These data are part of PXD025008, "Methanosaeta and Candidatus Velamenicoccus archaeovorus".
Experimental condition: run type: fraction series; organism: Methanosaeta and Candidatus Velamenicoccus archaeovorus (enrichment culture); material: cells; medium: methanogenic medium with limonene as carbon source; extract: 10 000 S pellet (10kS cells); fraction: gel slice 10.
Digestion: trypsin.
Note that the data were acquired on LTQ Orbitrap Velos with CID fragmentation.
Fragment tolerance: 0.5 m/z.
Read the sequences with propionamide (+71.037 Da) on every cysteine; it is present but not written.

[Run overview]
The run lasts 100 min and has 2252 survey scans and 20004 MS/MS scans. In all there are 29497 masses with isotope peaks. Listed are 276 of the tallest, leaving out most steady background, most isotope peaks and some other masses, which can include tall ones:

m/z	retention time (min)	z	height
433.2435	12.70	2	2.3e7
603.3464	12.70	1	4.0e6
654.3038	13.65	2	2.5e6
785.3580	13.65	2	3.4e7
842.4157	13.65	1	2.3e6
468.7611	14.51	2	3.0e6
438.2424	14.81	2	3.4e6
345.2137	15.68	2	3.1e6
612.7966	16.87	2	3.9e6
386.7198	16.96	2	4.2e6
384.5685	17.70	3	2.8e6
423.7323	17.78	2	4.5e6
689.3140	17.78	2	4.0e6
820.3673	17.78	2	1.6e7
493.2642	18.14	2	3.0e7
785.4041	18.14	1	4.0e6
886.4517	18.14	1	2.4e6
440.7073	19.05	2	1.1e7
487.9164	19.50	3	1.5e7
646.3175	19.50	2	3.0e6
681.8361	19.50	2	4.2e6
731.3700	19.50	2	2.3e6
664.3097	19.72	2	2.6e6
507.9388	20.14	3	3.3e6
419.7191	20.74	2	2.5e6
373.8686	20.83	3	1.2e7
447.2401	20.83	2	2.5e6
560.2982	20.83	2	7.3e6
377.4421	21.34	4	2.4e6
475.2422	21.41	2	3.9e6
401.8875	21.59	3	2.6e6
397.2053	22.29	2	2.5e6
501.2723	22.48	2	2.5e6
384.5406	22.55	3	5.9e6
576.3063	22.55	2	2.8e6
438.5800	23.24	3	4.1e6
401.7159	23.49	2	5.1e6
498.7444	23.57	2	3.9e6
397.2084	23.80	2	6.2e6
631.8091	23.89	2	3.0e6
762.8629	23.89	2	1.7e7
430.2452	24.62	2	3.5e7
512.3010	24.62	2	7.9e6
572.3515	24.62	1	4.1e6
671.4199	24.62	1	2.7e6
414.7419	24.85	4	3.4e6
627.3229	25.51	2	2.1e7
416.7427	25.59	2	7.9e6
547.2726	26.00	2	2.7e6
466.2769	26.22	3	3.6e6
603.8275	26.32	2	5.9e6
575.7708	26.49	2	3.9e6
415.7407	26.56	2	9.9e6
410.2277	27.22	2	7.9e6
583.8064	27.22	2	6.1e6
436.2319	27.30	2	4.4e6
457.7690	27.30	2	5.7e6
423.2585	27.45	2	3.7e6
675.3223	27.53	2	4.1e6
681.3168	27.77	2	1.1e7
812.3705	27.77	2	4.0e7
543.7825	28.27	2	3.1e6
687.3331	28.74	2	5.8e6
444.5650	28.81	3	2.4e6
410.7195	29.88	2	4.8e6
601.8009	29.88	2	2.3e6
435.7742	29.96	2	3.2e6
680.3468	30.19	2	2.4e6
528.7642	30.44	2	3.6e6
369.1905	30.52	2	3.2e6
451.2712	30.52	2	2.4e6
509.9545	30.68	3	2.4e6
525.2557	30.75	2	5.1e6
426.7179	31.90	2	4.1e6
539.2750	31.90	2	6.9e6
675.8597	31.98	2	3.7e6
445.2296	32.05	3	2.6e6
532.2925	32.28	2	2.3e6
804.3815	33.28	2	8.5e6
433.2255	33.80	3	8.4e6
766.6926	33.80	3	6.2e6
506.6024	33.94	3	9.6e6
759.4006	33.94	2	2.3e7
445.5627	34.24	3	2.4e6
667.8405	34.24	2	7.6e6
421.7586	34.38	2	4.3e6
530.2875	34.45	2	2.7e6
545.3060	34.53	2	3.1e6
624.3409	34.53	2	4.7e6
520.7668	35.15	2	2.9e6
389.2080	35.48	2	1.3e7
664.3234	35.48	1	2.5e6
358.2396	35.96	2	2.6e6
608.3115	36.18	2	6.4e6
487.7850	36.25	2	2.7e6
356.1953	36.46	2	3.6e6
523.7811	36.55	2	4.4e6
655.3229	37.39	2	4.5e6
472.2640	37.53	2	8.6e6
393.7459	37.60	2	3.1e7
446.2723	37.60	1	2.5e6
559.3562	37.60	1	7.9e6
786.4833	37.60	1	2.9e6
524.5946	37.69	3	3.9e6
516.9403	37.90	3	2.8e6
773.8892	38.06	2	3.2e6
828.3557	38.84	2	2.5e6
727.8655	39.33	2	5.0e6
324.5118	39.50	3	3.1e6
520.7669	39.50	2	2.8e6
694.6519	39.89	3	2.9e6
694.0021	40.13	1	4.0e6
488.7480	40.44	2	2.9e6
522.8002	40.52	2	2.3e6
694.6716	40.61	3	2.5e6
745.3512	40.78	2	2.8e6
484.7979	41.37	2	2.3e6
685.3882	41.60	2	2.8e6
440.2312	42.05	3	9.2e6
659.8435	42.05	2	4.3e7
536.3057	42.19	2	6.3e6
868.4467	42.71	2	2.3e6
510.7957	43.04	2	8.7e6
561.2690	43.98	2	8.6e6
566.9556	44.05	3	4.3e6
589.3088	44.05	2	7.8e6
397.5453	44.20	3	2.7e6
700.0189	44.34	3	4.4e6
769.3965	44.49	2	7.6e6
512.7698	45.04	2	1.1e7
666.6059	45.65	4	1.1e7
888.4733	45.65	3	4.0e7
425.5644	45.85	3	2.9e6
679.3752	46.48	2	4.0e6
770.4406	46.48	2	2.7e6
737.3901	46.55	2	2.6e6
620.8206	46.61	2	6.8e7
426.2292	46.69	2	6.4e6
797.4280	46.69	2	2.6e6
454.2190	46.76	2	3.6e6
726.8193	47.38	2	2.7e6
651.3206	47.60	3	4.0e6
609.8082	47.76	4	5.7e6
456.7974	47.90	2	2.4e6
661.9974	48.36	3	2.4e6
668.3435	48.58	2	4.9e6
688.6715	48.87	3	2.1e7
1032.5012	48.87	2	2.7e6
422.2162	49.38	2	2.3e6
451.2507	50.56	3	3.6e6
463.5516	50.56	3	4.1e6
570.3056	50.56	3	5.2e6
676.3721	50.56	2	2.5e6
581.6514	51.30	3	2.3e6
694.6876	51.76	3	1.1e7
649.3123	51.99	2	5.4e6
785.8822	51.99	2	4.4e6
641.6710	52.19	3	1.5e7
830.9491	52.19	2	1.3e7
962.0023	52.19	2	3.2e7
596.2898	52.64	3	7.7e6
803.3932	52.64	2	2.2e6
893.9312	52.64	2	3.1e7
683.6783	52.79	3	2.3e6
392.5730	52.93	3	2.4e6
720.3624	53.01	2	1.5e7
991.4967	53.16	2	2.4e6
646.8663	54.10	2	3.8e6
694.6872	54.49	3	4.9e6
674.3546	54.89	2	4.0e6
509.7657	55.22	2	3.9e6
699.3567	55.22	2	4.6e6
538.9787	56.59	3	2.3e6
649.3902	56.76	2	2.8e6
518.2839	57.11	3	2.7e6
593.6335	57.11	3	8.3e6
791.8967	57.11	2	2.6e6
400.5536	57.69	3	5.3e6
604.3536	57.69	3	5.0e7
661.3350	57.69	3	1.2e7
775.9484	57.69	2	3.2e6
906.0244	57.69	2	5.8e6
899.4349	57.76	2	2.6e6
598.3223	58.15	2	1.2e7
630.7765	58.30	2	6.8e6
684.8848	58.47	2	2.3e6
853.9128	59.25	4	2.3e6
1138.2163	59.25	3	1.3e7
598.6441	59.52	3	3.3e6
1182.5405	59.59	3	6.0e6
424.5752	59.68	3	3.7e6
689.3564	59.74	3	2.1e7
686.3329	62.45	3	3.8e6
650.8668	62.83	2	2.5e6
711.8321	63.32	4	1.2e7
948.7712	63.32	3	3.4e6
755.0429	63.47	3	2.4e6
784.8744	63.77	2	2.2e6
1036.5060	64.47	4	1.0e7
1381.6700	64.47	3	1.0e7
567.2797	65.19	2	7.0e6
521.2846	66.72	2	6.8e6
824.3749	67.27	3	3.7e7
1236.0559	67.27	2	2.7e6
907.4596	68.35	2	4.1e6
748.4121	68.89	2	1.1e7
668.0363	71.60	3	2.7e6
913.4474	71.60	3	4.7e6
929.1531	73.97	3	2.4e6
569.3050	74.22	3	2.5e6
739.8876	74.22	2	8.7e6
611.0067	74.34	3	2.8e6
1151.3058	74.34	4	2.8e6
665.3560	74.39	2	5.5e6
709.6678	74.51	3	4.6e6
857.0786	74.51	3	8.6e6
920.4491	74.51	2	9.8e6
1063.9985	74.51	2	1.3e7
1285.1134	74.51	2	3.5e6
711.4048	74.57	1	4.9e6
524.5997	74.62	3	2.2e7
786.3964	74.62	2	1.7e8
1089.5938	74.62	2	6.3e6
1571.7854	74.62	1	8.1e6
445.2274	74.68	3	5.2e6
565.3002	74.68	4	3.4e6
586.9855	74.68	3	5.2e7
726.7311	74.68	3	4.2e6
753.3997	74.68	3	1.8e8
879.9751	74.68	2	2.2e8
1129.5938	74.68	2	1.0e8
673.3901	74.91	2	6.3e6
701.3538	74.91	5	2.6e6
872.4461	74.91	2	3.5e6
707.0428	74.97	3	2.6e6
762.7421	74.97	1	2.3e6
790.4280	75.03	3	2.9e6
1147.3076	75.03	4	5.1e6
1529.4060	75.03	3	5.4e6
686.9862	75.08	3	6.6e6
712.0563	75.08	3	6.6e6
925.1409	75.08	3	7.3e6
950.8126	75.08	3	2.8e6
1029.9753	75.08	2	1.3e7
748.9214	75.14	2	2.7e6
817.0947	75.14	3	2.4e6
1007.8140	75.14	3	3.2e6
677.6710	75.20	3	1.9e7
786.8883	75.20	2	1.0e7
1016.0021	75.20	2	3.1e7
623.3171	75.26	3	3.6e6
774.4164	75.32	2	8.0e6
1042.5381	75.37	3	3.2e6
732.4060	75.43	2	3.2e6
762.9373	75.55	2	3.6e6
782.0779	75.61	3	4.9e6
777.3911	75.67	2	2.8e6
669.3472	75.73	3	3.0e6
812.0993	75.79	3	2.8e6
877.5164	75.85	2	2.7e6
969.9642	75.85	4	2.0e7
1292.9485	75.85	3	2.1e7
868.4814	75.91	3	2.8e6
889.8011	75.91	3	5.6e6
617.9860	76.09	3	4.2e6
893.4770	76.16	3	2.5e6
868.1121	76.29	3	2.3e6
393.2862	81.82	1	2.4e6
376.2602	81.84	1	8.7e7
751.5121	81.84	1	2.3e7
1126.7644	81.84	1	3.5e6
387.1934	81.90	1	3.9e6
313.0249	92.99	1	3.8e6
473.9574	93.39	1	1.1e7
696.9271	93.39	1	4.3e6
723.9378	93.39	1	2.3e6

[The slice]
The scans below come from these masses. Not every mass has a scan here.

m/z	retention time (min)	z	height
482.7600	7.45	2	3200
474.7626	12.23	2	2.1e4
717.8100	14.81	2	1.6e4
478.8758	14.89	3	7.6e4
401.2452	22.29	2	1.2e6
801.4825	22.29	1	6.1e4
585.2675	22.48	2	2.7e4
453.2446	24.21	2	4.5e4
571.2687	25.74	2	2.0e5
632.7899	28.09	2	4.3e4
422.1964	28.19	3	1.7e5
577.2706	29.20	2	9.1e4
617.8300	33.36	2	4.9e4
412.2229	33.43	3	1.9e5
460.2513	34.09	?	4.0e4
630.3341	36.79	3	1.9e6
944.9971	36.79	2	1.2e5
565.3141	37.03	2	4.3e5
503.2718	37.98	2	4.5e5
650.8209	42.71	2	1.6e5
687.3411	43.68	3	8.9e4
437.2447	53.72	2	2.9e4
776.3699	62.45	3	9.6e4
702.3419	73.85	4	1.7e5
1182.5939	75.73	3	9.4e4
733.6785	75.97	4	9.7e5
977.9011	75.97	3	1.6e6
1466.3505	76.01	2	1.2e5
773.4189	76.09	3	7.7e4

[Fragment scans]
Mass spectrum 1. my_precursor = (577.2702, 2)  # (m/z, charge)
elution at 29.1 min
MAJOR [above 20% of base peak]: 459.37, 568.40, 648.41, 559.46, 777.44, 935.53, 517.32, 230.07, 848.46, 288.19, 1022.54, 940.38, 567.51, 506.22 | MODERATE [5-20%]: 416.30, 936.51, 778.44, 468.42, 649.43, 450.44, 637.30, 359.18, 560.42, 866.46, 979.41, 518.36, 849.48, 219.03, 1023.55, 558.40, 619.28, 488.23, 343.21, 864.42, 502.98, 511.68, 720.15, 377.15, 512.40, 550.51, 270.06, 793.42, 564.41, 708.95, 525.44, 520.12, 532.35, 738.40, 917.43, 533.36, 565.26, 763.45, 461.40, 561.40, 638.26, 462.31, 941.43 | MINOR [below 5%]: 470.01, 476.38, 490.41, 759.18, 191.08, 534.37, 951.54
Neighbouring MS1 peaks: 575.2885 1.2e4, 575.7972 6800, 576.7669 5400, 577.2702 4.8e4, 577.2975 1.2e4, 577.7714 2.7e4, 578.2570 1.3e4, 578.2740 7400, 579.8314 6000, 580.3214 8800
Ranking: {"MSSAEMTQLR": "near certain"}
What each peak is: 191.08 -> a(2), 219.03 -> b(2), 288.19 -> b(3)-H2O or y(2), 359.18 -> b(4)-H2O, 377.15 -> b(4), 416.30 -> y(3), 459.37 -> y(8)-H2O^2, 468.42 -> y(8)^2, 488.23 -> b(5)-H2O, 502.98 -> y(9)-H2O^2, 506.22 -> b(5), 517.32 -> y(4), 518.36 -> y(4) isotope, 568.40 -> p-H2O^2, 619.28 -> b(6)-H2O, 637.30 -> b(6), 638.26 -> b(6) isotope, 648.41 -> y(5), 649.43 -> y(5) isotope, 738.40 -> b(7), 777.44 -> y(6), 778.44 -> y(6) isotope, 848.46 -> y(7), 849.48 -> y(7) isotope, 866.46 -> b(8), 917.43 -> y(8)-H2O, 935.53 -> y(8), 936.51 -> y(8) isotope, 951.54 -> a(9), 979.41 -> b(9), 1022.54 -> y(9), 1023.55 -> y(9) isotope

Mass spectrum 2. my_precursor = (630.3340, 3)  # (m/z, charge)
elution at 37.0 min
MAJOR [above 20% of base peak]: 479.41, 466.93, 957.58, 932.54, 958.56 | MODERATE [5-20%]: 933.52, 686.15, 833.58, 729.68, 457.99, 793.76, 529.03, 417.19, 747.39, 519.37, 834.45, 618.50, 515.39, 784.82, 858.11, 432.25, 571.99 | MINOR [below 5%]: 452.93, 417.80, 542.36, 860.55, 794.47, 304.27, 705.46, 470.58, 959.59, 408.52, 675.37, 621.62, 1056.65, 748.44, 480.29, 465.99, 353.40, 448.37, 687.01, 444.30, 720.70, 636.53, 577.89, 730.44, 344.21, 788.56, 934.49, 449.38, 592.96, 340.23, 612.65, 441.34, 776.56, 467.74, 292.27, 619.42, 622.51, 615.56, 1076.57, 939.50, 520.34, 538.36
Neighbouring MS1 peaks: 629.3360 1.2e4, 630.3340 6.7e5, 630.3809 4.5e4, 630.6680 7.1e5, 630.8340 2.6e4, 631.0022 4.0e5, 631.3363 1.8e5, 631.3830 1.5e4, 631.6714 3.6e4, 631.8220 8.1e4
Ranking: {"RVGGATYQVPIEVSQER": "near certain"}
What each peak is: 304.27 -> y(2), 417.19 -> b(8)^2, 432.25 -> y(3), 441.34 -> b(5), 457.99 -> b(9)-H2O^2, 466.93 -> b(9)^2, 479.41 -> y(8)^2, 515.39 -> b(10)^2, 519.37 -> y(4), 520.34 -> y(4) isotope, 529.03 -> y(9)^2, 542.36 -> b(6), 571.99 -> b(11)^2, 618.50 -> y(5), 619.42 -> y(5) isotope, 636.53 -> b(12)^2, 686.15 -> b(13)^2, 705.46 -> b(7), 729.68 -> b(14)^2, 747.39 -> y(6), 748.44 -> y(6) isotope, 793.76 -> b(15)^2, 833.58 -> b(8), 834.45 -> b(8) isotope, 860.55 -> y(7), 932.54 -> b(9), 933.52 -> b(9) isotope, 957.58 -> y(8), 958.56 -> y(8) isotope, 1056.65 -> y(9)

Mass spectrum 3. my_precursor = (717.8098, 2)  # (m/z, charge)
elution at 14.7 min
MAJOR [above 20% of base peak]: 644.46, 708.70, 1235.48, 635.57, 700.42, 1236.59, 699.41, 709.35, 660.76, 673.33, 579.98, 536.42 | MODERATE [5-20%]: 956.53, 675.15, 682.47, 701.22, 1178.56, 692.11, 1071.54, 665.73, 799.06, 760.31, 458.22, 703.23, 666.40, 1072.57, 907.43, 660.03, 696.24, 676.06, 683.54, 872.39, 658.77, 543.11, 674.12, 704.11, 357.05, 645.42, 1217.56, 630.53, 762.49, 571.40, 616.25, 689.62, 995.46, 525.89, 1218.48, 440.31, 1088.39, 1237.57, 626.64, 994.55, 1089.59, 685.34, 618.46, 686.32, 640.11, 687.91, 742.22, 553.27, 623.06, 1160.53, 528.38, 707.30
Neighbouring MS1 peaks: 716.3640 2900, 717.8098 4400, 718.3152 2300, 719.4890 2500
Ranking: {"AKGPSSFSGHDSEE": "near certain"}
What each peak is: 528.38 -> b(6), 536.42 -> b(11)^2, 579.98 -> b(12)^2, 616.25 -> y(5), 618.46 -> y(12)^2, 644.46 -> b(13)^2, 673.33 -> y(6), 682.47 -> y(13)^2, 708.70 -> p-H2O^2, 742.22 -> y(7)-H2O, 760.31 -> y(7), 762.49 -> b(8), 907.43 -> y(8), 956.53 -> b(10), 994.55 -> y(9), 1071.54 -> b(11), 1072.57 -> b(11) isotope, 1160.53 -> y(11)-H2O, 1178.56 -> y(11), 1217.56 -> y(12)-H2O, 1218.48 -> y(12)-H2O isotope, 1235.48 -> y(12), 1236.59 -> y(12) isotope

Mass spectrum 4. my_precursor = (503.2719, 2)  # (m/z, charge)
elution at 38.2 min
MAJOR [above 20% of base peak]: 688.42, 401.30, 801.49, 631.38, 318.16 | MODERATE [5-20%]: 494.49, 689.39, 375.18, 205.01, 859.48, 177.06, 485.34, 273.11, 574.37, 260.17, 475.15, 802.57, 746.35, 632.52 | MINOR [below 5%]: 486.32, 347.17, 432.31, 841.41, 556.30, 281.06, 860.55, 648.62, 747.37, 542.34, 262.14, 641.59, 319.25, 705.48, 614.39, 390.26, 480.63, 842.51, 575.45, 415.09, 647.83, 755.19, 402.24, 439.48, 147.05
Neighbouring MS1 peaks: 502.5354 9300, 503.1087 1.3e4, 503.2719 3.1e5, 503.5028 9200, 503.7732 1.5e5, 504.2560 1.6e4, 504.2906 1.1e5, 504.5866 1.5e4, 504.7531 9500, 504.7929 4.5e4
Ranking: {"GFLGGAQDLK": "near certain"}
What each peak is: 177.06 -> a(2), 205.01 -> b(2), 260.17 -> y(2), 318.16 -> b(3), 347.17 -> a(4), 375.18 -> y(3) or b(4), 401.30 -> y(8)^2, 432.31 -> b(5), 485.34 -> y(4)-H2O or b(6)-H2O, 494.49 -> p-H2O^2, 556.30 -> y(5)-H2O, 574.37 -> y(5), 575.45 -> y(5) isotope, 631.38 -> y(6), 632.52 -> y(6) isotope, 688.42 -> y(7), 689.39 -> y(7) isotope, 746.35 -> b(8), 747.37 -> b(8) isotope, 801.49 -> y(8), 802.57 -> y(8) isotope, 841.41 -> b(9)-H2O, 859.48 -> b(9), 860.55 -> b(9) isotope

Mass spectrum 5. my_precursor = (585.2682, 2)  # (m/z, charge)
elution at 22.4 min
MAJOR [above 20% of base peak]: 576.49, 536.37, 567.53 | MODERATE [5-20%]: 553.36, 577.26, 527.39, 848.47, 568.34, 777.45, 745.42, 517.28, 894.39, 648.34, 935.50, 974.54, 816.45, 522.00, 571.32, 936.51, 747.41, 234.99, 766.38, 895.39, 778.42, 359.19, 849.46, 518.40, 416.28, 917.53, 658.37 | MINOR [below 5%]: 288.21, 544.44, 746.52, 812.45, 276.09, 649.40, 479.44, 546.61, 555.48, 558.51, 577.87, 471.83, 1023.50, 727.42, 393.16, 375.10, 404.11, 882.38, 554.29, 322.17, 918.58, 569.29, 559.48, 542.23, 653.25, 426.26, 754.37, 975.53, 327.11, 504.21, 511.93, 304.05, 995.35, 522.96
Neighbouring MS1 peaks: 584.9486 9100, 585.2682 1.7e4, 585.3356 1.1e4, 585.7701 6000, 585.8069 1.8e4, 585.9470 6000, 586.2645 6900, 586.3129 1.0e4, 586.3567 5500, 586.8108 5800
Compared with scan 1, this peptide measures about 16.00 Da heavier. The peaks in common include scan 1's y(3), y(4), y(5), y(6), y(7) and y(8). Shifted by that mass: scan 1's b(2) to 234.99, b(4) to 393.16, b(5) to 522.00, b(6) to 653.25, b(7) to 754.37.
Ranking: {"M(+15.99)SSAEMTQLR": "near certain"}
What each peak is: 234.99 -> b(2), 288.21 -> y(2), 304.05 -> b(3)-H2O, 322.17 -> b(3), 375.10 -> b(4)-H2O, 393.16 -> b(4), 416.28 -> y(3), 504.21 -> b(5)-H2O, 517.28 -> y(4), 518.40 -> y(4) isotope, 522.00 -> b(5), 522.96 -> b(5) isotope, 576.49 -> p-H2O^2, 648.34 -> y(5), 649.40 -> y(5) isotope, 653.25 -> b(6), 754.37 -> b(7), 777.45 -> y(6), 778.42 -> y(6) isotope, 848.47 -> y(7), 849.46 -> y(7) isotope, 882.38 -> b(8), 917.53 -> y(8)-H2O, 918.58 -> y(8)-H2O isotope, 935.50 -> y(8), 936.51 -> y(8) isotope, 995.35 -> b(9)

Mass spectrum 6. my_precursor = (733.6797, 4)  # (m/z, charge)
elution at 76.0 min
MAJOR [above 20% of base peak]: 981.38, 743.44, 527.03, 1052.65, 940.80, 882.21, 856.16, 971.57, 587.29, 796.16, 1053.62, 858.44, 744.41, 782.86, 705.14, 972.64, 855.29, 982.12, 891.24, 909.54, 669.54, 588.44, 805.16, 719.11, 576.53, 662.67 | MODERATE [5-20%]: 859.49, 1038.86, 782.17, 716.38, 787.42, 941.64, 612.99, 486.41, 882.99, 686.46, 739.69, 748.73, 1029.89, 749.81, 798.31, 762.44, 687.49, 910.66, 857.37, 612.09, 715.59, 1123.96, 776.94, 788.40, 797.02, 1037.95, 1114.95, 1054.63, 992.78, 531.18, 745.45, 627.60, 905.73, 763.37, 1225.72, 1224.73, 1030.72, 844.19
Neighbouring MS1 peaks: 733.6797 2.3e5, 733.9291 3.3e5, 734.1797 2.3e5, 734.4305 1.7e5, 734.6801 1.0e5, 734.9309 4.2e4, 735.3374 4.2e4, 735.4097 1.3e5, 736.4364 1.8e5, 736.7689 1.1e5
Ranking: {"AFIAGAGGAAALPGVIASLTAVPVLGVPIETK": "near certain"}
What each peak is: 527.03 -> y(10)^2, 531.18 -> b(6), 576.53 -> y(11)^2, 587.29 -> y(5), 588.44 -> y(5) isotope, 612.09 -> y(12)^2, 669.54 -> b(16)^2, 686.46 -> y(6), 705.14 -> b(17)^2, 716.38 -> b(9), 719.11 -> y(14)^2, 743.44 -> y(7), 744.41 -> y(7) isotope, 748.73 -> b(18)^2, 762.44 -> y(15)^2, 787.42 -> b(10), 788.40 -> b(10) isotope, 796.16 -> b(19)-H2O^2, 798.31 -> y(16)^2, 805.16 -> b(19)^2, 858.44 -> b(11), 859.49 -> b(11) isotope, 882.21 -> b(21)-H2O^2, 891.24 -> b(21)^2, 940.80 -> b(22)^2, 971.57 -> b(12), 972.64 -> b(12) isotope, 981.38 -> y(20)^2, 1037.95 -> y(21)^2, 1038.86 -> b(24)^2, 1052.65 -> y(10), 1053.62 -> y(10) isotope, 1123.96 -> b(26)^2, 1224.73 -> b(15)

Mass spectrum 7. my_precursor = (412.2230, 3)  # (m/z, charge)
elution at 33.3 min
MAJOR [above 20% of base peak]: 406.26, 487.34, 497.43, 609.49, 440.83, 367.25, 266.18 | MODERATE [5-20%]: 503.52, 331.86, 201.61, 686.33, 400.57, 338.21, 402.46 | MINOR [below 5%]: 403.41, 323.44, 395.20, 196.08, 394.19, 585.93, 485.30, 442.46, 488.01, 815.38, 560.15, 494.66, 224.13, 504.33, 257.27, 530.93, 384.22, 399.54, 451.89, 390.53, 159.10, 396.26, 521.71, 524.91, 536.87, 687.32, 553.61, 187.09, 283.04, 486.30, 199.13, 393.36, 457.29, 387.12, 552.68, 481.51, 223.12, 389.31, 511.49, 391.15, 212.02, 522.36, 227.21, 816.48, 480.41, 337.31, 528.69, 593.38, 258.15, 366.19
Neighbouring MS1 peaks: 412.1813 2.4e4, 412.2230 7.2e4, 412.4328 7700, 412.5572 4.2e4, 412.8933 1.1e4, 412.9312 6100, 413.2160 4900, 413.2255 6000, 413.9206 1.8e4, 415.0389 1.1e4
Ranking: {"QLLFSDEARR": "near certain"}
What each peak is: 201.61 -> y(3)^2, 224.13 -> b(2)-H2O, 266.18 -> y(4)^2, 331.86 -> y(8)^3, 338.21 -> b(3)-NH3, 367.25 -> y(6)^2, 384.22 -> y(3)-H2O, 402.46 -> y(3), 406.26 -> p-H2O^3, 440.83 -> y(7)^2, 485.30 -> b(4)-NH3, 497.43 -> y(8)^2, 530.93 -> b(9)^2, 686.33 -> b(6)-H2O, 687.32 -> b(6)-H2O isotope, 815.38 -> b(7)-H2O, 816.48 -> b(7)-H2O isotope

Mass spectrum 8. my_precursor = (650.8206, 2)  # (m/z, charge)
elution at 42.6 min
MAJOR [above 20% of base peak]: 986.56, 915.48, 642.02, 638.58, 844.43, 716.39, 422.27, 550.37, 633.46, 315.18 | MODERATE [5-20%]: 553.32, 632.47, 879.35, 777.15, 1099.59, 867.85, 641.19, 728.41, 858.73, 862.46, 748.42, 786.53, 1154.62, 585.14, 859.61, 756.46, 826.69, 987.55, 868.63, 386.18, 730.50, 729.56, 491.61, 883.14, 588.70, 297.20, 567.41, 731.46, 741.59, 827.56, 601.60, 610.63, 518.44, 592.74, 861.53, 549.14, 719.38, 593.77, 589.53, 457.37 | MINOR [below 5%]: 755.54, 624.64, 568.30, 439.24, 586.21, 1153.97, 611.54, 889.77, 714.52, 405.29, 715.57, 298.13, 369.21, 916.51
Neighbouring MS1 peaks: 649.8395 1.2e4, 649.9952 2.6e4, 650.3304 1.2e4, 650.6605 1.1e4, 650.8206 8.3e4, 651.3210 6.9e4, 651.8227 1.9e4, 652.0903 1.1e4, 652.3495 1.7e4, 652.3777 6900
Ranking: {"NSIAAQYMFQK": "near certain"}
What each peak is: 297.20 -> b(3)-H2O, 315.18 -> b(3), 369.21 -> b(4)-NH3, 386.18 -> b(4), 405.29 -> y(3)-NH3, 422.27 -> y(3), 439.24 -> b(5)-H2O, 457.37 -> b(5), 550.37 -> y(9)^2, 553.32 -> y(4), 567.41 -> b(6)-H2O, 642.02 -> p-H2O^2, 716.39 -> y(5), 748.42 -> b(7), 844.43 -> y(6), 861.53 -> b(8)-H2O, 862.46 -> b(8)-NH3, 879.35 -> b(8), 915.48 -> y(7), 916.51 -> y(7) isotope, 986.56 -> y(8), 987.55 -> y(8) isotope, 1099.59 -> y(9), 1154.62 -> b(10)

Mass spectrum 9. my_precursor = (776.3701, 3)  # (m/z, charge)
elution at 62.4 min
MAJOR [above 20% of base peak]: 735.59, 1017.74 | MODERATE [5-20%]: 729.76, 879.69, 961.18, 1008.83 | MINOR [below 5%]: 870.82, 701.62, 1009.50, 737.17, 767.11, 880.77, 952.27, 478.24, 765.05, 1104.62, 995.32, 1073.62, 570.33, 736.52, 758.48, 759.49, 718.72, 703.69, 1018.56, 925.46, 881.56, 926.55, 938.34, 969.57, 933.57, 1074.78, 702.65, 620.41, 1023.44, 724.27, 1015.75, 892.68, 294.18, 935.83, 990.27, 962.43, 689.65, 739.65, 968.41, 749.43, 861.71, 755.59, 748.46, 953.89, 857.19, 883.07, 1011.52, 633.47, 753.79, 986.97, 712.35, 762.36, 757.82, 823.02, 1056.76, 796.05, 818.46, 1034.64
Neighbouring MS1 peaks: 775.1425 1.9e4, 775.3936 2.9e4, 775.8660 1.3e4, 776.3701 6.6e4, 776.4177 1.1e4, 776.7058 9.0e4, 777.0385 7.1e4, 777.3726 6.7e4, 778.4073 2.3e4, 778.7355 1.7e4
Ranking: {"NTNNPNNYADIAVKDIYLCT": "very likely"}
What each peak is: 570.33 -> y(4), 701.62 -> b(13)^2, 879.69 -> b(16)^2, 961.18 -> b(17)^2, 1017.74 -> b(18)^2, 1104.62 -> b(19)^2

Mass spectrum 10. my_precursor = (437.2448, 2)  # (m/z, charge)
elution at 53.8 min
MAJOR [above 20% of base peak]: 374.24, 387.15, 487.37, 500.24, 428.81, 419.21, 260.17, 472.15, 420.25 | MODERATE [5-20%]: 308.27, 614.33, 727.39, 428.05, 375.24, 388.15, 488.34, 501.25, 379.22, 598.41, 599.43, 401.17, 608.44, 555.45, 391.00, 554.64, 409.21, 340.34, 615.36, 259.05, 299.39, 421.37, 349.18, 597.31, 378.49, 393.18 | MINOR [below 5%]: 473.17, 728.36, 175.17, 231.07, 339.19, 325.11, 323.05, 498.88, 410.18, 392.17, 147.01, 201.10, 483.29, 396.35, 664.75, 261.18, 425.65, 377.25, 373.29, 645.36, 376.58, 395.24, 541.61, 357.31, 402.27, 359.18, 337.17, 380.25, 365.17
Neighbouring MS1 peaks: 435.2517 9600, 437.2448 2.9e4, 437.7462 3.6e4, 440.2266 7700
Ranking: {"(-17.03)-QFQINIK": "very likely"}
What each peak is: 231.07 -> a(2), 259.05 -> b(2), 260.17 -> y(2), 308.27 -> y(5)^2, 359.18 -> a(3), 374.24 -> y(3), 375.24 -> y(3) isotope, 387.15 -> b(3), 388.15 -> b(3) isotope, 428.05 -> p-H2O^2, 483.29 -> b(4)-NH3, 487.37 -> y(4), 488.34 -> y(4) isotope, 500.24 -> b(4), 501.25 -> b(4) isotope, 597.31 -> b(5)-NH3, 598.41 -> y(5)-NH3, 614.33 -> b(5), 727.39 -> b(6), 728.36 -> b(6) isotope

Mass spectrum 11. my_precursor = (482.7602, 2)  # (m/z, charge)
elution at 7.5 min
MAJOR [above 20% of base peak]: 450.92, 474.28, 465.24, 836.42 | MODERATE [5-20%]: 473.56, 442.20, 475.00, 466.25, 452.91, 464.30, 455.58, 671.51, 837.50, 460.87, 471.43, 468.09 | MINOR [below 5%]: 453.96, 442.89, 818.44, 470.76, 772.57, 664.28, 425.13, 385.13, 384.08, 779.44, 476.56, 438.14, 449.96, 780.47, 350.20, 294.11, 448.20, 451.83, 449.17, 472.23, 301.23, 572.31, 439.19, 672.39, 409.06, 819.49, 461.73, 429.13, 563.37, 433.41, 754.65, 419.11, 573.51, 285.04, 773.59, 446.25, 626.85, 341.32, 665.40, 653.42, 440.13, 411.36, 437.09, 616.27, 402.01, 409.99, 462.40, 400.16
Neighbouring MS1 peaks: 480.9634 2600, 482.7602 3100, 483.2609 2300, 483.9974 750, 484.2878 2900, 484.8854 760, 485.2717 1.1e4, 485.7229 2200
Ranking: {"KGDTVAVM(+15.99)K": "near certain"}
What each peak is: 294.11 -> y(2), 301.23 -> b(3), 464.30 -> y(4), 473.56 -> p-H2O^2, 563.37 -> y(5), 572.31 -> b(6), 653.42 -> b(7)-H2O, 671.51 -> b(7), 672.39 -> b(7) isotope, 779.44 -> y(7), 836.42 -> y(8), 837.50 -> y(8) isotope

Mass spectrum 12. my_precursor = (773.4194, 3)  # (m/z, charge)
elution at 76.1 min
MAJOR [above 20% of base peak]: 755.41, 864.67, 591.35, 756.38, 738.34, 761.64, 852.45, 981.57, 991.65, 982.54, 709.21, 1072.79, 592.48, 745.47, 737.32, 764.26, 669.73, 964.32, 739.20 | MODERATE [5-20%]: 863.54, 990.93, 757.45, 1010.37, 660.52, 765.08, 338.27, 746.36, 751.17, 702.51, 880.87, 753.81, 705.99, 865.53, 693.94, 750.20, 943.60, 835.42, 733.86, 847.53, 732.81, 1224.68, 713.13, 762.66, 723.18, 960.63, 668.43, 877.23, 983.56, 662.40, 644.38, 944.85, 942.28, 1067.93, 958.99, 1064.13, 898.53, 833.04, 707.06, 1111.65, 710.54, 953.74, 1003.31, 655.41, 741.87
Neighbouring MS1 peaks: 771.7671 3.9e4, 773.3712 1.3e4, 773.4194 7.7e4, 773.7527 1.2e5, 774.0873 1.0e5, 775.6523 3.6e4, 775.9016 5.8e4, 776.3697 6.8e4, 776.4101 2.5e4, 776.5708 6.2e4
Ranking: {"EAVGGQILLTELIENFPGVYR": "near certain"}
What each peak is: 338.27 -> y(2), 591.35 -> y(5), 592.48 -> y(5) isotope, 655.41 -> b(7), 733.86 -> b(14)^2, 738.34 -> y(6), 739.20 -> y(6) isotope, 835.42 -> y(7)-NH3, 852.45 -> y(7), 863.54 -> b(9)-H2O, 864.67 -> b(16)^2, 981.57 -> y(8) or y(17)^2, 1010.37 -> y(18)^2, 1072.79 -> b(20)^2, 1111.65 -> b(11), 1224.68 -> b(12)

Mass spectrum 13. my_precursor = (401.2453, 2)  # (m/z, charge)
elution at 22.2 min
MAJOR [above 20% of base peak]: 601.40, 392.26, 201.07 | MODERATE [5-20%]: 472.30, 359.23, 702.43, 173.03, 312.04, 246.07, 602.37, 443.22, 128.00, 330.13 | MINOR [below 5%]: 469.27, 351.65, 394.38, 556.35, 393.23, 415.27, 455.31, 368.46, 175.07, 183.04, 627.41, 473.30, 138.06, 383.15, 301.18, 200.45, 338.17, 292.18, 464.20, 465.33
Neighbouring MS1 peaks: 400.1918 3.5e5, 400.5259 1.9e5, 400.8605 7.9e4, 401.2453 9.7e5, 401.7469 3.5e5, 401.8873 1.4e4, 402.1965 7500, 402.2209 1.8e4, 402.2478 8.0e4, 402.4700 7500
Ranking: {"VTEIIAR": "near certain"}
What each peak is: 173.03 -> a(2), 175.07 -> y(1), 183.04 -> b(2)-H2O, 201.07 -> b(2), 246.07 -> y(2), 312.04 -> b(3)-H2O, 330.13 -> b(3), 351.65 -> y(6)^2, 359.23 -> y(3), 392.26 -> p-H2O^2, 415.27 -> a(4), 443.22 -> b(4), 455.31 -> y(4)-NH3, 472.30 -> y(4), 473.30 -> y(4) isotope, 556.35 -> b(5), 601.40 -> y(5), 602.37 -> y(5) isotope, 702.43 -> y(6)

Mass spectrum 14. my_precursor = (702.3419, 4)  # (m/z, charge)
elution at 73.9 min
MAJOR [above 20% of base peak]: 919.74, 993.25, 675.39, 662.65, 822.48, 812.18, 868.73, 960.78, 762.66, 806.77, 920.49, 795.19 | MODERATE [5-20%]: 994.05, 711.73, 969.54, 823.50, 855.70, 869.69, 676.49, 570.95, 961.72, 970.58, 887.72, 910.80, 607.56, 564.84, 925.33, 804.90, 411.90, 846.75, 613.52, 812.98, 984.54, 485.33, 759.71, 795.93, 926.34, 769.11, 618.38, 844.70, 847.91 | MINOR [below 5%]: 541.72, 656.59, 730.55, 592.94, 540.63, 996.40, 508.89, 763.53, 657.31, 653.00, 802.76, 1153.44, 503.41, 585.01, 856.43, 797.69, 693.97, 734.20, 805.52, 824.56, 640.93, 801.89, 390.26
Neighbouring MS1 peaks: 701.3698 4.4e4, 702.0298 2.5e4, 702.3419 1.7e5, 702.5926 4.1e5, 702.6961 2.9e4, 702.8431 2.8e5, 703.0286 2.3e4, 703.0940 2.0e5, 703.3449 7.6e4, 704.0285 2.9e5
Ranking: no peptide assigned

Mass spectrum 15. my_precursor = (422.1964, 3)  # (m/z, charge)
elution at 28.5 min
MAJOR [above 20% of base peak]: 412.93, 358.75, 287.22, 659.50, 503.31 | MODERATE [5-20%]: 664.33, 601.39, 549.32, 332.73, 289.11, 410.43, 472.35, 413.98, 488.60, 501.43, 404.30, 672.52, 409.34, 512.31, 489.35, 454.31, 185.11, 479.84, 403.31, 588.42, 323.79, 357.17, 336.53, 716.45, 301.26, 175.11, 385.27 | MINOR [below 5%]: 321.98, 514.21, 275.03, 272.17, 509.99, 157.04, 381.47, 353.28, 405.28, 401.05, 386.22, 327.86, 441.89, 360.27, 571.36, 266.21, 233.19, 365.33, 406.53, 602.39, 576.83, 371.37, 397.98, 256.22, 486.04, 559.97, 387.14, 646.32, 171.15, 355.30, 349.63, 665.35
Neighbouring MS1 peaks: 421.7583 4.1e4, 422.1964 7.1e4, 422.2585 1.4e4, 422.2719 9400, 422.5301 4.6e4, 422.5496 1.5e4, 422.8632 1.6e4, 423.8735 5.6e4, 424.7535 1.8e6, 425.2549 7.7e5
Ranking: {"AREPFDEMNR": "near certain"}
What each peak is: 175.11 -> y(1), 272.17 -> y(2)-NH3, 289.11 -> y(2), 301.26 -> b(5)^2, 332.73 -> y(5)^2, 357.17 -> b(3), 358.75 -> b(6)^2, 454.31 -> b(4), 488.60 -> b(8)^2, 549.32 -> y(4), 601.39 -> b(5), 602.39 -> b(5) isotope, 664.33 -> y(5), 665.35 -> y(5) isotope, 716.45 -> b(6)

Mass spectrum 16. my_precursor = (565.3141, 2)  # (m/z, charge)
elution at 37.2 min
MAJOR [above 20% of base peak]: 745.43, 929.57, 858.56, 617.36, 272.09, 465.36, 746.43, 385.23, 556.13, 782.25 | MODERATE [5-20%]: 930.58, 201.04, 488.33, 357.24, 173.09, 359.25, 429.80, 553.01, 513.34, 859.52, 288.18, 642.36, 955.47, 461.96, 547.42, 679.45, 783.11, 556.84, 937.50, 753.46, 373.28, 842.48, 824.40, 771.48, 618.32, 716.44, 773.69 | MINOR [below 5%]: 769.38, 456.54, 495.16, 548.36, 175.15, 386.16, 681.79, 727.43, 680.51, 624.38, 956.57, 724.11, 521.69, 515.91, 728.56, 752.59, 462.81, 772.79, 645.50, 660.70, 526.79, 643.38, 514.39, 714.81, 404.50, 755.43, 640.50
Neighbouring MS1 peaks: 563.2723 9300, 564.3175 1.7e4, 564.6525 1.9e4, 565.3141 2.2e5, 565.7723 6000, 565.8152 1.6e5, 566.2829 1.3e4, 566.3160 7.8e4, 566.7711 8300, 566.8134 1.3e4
Ranking: {"SLAIQEEALR": "near certain"}
What each peak is: 173.09 -> a(2), 175.15 -> y(1), 201.04 -> b(2), 272.09 -> b(3), 288.18 -> y(2), 357.24 -> a(4), 359.25 -> y(3), 373.28 -> y(6)^2, 385.23 -> b(4), 386.16 -> b(4) isotope, 429.80 -> y(7)^2, 465.36 -> y(8)^2, 488.33 -> y(4), 513.34 -> b(5), 514.39 -> b(5) isotope, 556.13 -> p-H2O^2, 617.36 -> y(5), 618.32 -> y(5) isotope, 624.38 -> b(6)-H2O, 642.36 -> b(6), 643.38 -> b(6) isotope, 727.43 -> y(6)-H2O, 745.43 -> y(6), 746.43 -> y(6) isotope, 753.46 -> b(7)-H2O, 771.48 -> b(7), 824.40 -> b(8)-H2O, 842.48 -> b(8), 858.56 -> y(7), 859.52 -> y(7) isotope, 929.57 -> y(8), 930.58 -> y(8) isotope, 937.50 -> b(9)-H2O, 955.47 -> b(9), 956.57 -> b(9) isotope

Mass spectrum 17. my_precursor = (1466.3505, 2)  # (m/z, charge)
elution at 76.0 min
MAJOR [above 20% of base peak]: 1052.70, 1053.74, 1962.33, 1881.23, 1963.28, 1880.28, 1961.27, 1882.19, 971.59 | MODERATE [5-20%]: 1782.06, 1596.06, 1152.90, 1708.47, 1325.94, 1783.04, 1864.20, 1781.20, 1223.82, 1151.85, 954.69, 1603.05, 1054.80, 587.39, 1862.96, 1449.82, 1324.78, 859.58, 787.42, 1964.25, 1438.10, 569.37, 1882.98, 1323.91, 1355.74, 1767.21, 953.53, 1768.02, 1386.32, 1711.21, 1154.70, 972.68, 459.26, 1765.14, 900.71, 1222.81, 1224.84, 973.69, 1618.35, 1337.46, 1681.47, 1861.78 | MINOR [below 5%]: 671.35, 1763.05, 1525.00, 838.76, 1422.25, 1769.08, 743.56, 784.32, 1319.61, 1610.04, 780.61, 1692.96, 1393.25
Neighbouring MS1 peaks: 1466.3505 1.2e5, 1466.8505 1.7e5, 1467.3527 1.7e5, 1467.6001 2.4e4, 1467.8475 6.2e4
The same neutral mass as scan 6, at another charge and at about the same time. Shared peaks include that scan's b(10), b(12), y(5), y(7) and y(10).
Ranking: {"AFIAGAGGAAALPGVIASLTAVPVLGVPIETK": "very likely"}
What each peak is: 569.37 -> y(5)-H2O, 587.39 -> y(5), 743.56 -> y(7), 787.42 -> b(10), 953.53 -> b(12)-H2O, 971.59 -> b(12), 972.68 -> b(12) isotope, 1052.70 -> y(10), 1053.74 -> y(10) isotope, 1151.85 -> y(11), 1222.81 -> y(12), 1323.91 -> y(13), 1763.05 -> b(21)-H2O, 1781.20 -> b(21), 1864.20 -> y(19), 1880.28 -> b(22), 1961.27 -> y(20)

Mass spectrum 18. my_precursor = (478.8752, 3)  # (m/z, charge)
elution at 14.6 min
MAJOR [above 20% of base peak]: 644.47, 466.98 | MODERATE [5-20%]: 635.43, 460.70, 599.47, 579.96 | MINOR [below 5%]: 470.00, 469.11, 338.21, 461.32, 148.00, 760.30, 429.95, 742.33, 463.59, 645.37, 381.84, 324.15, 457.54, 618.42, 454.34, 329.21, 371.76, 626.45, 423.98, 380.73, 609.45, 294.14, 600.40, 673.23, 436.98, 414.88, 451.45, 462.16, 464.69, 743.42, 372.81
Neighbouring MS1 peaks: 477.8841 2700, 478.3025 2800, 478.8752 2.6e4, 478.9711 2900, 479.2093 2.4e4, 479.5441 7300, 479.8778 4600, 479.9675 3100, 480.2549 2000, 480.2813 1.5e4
The same neutral mass as scan 3, at another charge and at about the same time. Recurring here: that scan's b(12)^2, b(13)^2, y(7) and y(12)^2.
Ranking: {"AKGPSSFSGHDSEE": "very likely"}
What each peak is: 148.00 -> y(1), 338.21 -> b(7)^2, 381.84 -> b(8)^2, 454.34 -> y(8)^2, 579.96 -> b(12)^2, 618.42 -> y(12)^2, 635.43 -> b(13)-H2O^2, 644.47 -> b(13)^2, 742.33 -> y(7)-H2O, 743.42 -> y(7)-H2O isotope, 760.30 -> y(7)

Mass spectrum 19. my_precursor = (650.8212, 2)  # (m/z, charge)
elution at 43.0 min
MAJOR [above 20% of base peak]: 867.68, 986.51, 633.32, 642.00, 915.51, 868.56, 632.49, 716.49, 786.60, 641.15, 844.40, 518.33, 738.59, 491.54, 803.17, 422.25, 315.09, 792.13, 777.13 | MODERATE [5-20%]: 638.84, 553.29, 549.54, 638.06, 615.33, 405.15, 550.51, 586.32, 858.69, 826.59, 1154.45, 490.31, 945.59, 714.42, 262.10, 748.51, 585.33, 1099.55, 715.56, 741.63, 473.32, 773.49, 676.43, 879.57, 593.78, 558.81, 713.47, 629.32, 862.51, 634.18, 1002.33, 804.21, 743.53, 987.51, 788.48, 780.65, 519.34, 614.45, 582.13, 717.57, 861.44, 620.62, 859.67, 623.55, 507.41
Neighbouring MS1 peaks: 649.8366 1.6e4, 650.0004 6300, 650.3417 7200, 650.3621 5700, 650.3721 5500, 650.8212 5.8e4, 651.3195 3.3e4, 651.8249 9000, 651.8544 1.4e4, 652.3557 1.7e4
The same precursor as scan 8 and at about the same time. Shared peaks include that scan's b(10), y(3), y(4), y(5), y(6), y(7), y(8) and y(9).
Ranking: {"NSIAAQYMFQK": "near certain"}
What each peak is: 315.09 -> b(3), 422.25 -> y(3), 553.29 -> y(4), 585.33 -> b(6), 593.78 -> y(10)^2, 642.00 -> p-H2O^2, 716.49 -> y(5), 717.57 -> y(5) isotope, 748.51 -> b(7), 844.40 -> y(6), 861.44 -> b(8)-H2O, 915.51 -> y(7), 986.51 -> y(8), 987.51 -> y(8) isotope, 1099.55 -> y(9), 1154.45 -> b(10)

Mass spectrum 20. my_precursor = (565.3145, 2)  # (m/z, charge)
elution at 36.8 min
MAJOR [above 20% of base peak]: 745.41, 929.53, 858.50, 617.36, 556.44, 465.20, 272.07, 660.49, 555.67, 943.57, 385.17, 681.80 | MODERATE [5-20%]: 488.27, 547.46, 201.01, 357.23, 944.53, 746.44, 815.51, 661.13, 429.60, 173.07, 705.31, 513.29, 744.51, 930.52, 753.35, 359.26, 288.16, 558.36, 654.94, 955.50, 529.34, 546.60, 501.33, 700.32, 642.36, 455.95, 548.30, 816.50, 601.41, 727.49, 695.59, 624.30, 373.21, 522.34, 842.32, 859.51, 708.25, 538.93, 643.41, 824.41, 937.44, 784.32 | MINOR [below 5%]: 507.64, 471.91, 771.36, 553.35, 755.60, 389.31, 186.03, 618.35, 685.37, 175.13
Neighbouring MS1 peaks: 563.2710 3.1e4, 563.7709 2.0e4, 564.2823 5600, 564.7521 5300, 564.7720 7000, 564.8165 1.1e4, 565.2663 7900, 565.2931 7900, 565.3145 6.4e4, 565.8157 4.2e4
The same precursor as scan 16 and at about the same time. Shared peaks include that scan's y(3), y(4), y(5), y(6), y(6)^2, y(7), y(8) and y(8)^2.
Ranking: {"SLAIQEEALR": "near certain"}
What each peak is: 173.07 -> a(2), 175.13 -> y(1), 201.01 -> b(2), 272.07 -> b(3), 288.16 -> y(2), 357.23 -> a(4), 359.26 -> y(3), 373.21 -> y(6)^2, 385.17 -> b(4), 465.20 -> y(8)^2, 488.27 -> y(4), 513.29 -> b(5), 556.44 -> p-H2O^2, 617.36 -> y(5), 618.35 -> y(5) isotope, 624.30 -> b(6)-H2O, 642.36 -> b(6), 745.41 -> y(6), 746.44 -> y(6) isotope, 753.35 -> b(7)-H2O, 771.36 -> b(7), 824.41 -> b(8)-H2O, 842.32 -> b(8), 858.50 -> y(7), 859.51 -> y(7) isotope, 929.53 -> y(8), 930.52 -> y(8) isotope, 937.44 -> b(9)-H2O, 955.50 -> b(9)

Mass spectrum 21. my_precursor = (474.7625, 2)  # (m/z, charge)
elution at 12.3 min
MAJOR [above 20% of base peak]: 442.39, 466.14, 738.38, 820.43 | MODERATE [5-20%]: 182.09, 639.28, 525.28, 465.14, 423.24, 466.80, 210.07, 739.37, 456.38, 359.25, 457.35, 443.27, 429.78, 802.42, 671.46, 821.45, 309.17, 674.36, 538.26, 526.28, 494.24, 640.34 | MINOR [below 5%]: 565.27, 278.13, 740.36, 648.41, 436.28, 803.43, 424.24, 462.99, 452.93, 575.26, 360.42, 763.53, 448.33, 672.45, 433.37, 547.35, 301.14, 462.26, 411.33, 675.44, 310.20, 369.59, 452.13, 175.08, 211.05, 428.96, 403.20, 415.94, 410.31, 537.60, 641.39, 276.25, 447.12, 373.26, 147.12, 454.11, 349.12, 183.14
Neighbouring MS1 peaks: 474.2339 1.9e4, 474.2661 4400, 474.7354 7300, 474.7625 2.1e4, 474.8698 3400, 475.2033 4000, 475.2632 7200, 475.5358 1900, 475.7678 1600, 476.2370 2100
Relative to scan 11, the neutral mass is about 16.00 Da lighter. Shared peaks include that scan's b(3) and b(7). Shifted by that mass: scan 11's y(2) to 278.13, y(4) to 448.33, y(5) to 547.35, y(7) to 763.53, y(8) to 820.43.
Ranking: {"KGDTVAVMK": "near certain"}
What each peak is: 278.13 -> y(2), 301.14 -> b(3), 359.25 -> y(3)-H2O, 360.42 -> y(3)-H2O isotope, 448.33 -> y(4), 466.14 -> p-H2O^2, 547.35 -> y(5), 648.41 -> y(6), 671.46 -> b(7), 672.45 -> b(7) isotope, 763.53 -> y(7), 820.43 -> y(8), 821.45 -> y(8) isotope

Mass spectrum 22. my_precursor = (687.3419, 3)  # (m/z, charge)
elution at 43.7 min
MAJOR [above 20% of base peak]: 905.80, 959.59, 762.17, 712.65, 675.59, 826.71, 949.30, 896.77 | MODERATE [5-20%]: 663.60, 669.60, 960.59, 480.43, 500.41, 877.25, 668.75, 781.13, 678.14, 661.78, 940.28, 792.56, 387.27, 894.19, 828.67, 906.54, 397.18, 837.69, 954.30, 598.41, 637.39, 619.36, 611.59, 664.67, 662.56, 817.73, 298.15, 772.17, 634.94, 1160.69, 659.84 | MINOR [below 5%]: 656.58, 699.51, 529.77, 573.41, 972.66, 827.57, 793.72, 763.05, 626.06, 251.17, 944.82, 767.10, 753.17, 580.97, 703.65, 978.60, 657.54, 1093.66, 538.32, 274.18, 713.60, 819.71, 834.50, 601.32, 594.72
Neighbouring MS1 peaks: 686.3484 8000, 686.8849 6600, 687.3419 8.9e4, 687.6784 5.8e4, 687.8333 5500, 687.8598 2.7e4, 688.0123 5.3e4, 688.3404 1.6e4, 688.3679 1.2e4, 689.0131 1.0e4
Ranking: {"YSGTEVTTKDGEEYLIVR": "near certain"}
What each peak is: 251.17 -> b(2), 274.18 -> y(2), 387.27 -> y(3), 397.18 -> y(6)^2, 500.41 -> y(4), 538.32 -> b(5), 611.59 -> y(10)^2, 619.36 -> b(6)-H2O, 634.94 -> b(12)^2, 637.39 -> b(6), 661.78 -> y(11)^2, 663.60 -> y(5), 664.67 -> y(5) isotope, 699.51 -> b(13)^2, 712.65 -> y(12)^2, 762.17 -> y(13)^2, 781.13 -> b(14)^2, 792.56 -> y(6), 793.72 -> y(6) isotope, 826.71 -> y(14)^2, 828.67 -> b(15)-H2O^2, 837.69 -> b(15)^2, 877.25 -> y(15)^2, 894.19 -> b(16)^2, 896.77 -> y(16)-H2O^2, 905.80 -> y(16)^2, 940.28 -> y(17)-H2O^2, 949.30 -> y(17)^2, 978.60 -> y(8), 1093.66 -> y(9)

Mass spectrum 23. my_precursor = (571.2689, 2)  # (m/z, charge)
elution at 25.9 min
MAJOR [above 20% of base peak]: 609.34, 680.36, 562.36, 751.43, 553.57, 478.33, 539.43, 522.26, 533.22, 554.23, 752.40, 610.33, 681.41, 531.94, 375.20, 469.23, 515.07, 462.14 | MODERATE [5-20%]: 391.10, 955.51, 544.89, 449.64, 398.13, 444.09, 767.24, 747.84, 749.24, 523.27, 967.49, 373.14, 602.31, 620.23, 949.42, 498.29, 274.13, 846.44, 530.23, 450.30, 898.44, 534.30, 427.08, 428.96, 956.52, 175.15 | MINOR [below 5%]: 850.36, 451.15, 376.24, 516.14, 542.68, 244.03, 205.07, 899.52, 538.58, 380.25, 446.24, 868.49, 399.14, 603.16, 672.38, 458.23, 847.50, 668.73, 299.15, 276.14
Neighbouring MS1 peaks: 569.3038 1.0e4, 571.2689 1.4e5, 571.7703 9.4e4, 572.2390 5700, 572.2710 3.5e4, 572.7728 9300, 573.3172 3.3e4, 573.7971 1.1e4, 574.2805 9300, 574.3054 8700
Ranking: {"GEGM(+15.99)AASFTVR": "near certain"}
What each peak is: 175.15 -> y(1), 244.03 -> b(3), 274.13 -> y(2), 373.14 -> b(4)-H2O, 375.20 -> y(3), 391.10 -> b(4), 444.09 -> b(5)-H2O, 449.64 -> y(8)^2, 462.14 -> b(5), 469.23 -> y(9)-H2O^2, 478.33 -> y(9)^2, 522.26 -> y(4), 523.27 -> y(4) isotope, 533.22 -> b(6), 534.30 -> b(6) isotope, 562.36 -> p-H2O^2, 602.31 -> b(7)-H2O, 603.16 -> b(7)-H2O isotope, 609.34 -> y(5), 610.33 -> y(5) isotope, 620.23 -> b(7), 680.36 -> y(6), 681.41 -> y(6) isotope, 749.24 -> b(8)-H2O, 751.43 -> y(7), 752.40 -> y(7) isotope, 767.24 -> b(8), 850.36 -> b(9)-H2O, 898.44 -> y(8), 899.52 -> y(8) isotope, 949.42 -> b(10)-H2O, 955.51 -> y(9), 956.52 -> y(9) isotope, 967.49 -> b(10)

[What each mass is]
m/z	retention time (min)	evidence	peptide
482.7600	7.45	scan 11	KGDTVAVM(+15.99)K
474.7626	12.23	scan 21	KGDTVAVMK
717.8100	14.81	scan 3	AKGPSSFSGHDSEE
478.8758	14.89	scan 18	AKGPSSFSGHDSEE
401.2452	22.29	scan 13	VTEIIAR
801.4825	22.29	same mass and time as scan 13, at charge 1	VTEIIAR
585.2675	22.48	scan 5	M(+15.99)SSAEMTQLR
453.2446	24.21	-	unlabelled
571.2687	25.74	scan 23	GEGM(+15.99)AASFTVR
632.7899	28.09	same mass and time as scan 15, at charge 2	AREPFDEMNR
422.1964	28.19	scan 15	AREPFDEMNR
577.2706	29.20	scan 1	MSSAEMTQLR
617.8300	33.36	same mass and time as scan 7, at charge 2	QLLFSDEARR
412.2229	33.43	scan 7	QLLFSDEARR
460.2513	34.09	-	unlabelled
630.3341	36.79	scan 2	RVGGATYQVPIEVSQER
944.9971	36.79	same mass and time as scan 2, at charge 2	RVGGATYQVPIEVSQER
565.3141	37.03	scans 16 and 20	SLAIQEEALR
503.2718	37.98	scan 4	GFLGGAQDLK
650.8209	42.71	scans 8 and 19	NSIAAQYMFQK
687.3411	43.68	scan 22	YSGTEVTTKDGEEYLIVR
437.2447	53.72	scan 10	(-17.03)-QFQINIK
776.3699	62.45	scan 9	NTNNPNNYADIAVKDIYLCT
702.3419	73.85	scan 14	unlabelled
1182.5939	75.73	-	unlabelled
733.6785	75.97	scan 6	AFIAGAGGAAALPGVIASLTAVPVLGVPIETK
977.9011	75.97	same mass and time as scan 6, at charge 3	AFIAGAGGAAALPGVIASLTAVPVLGVPIETK
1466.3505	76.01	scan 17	AFIAGAGGAAALPGVIASLTAVPVLGVPIETK
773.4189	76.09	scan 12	EAVGGQILLTELIENFPGVYR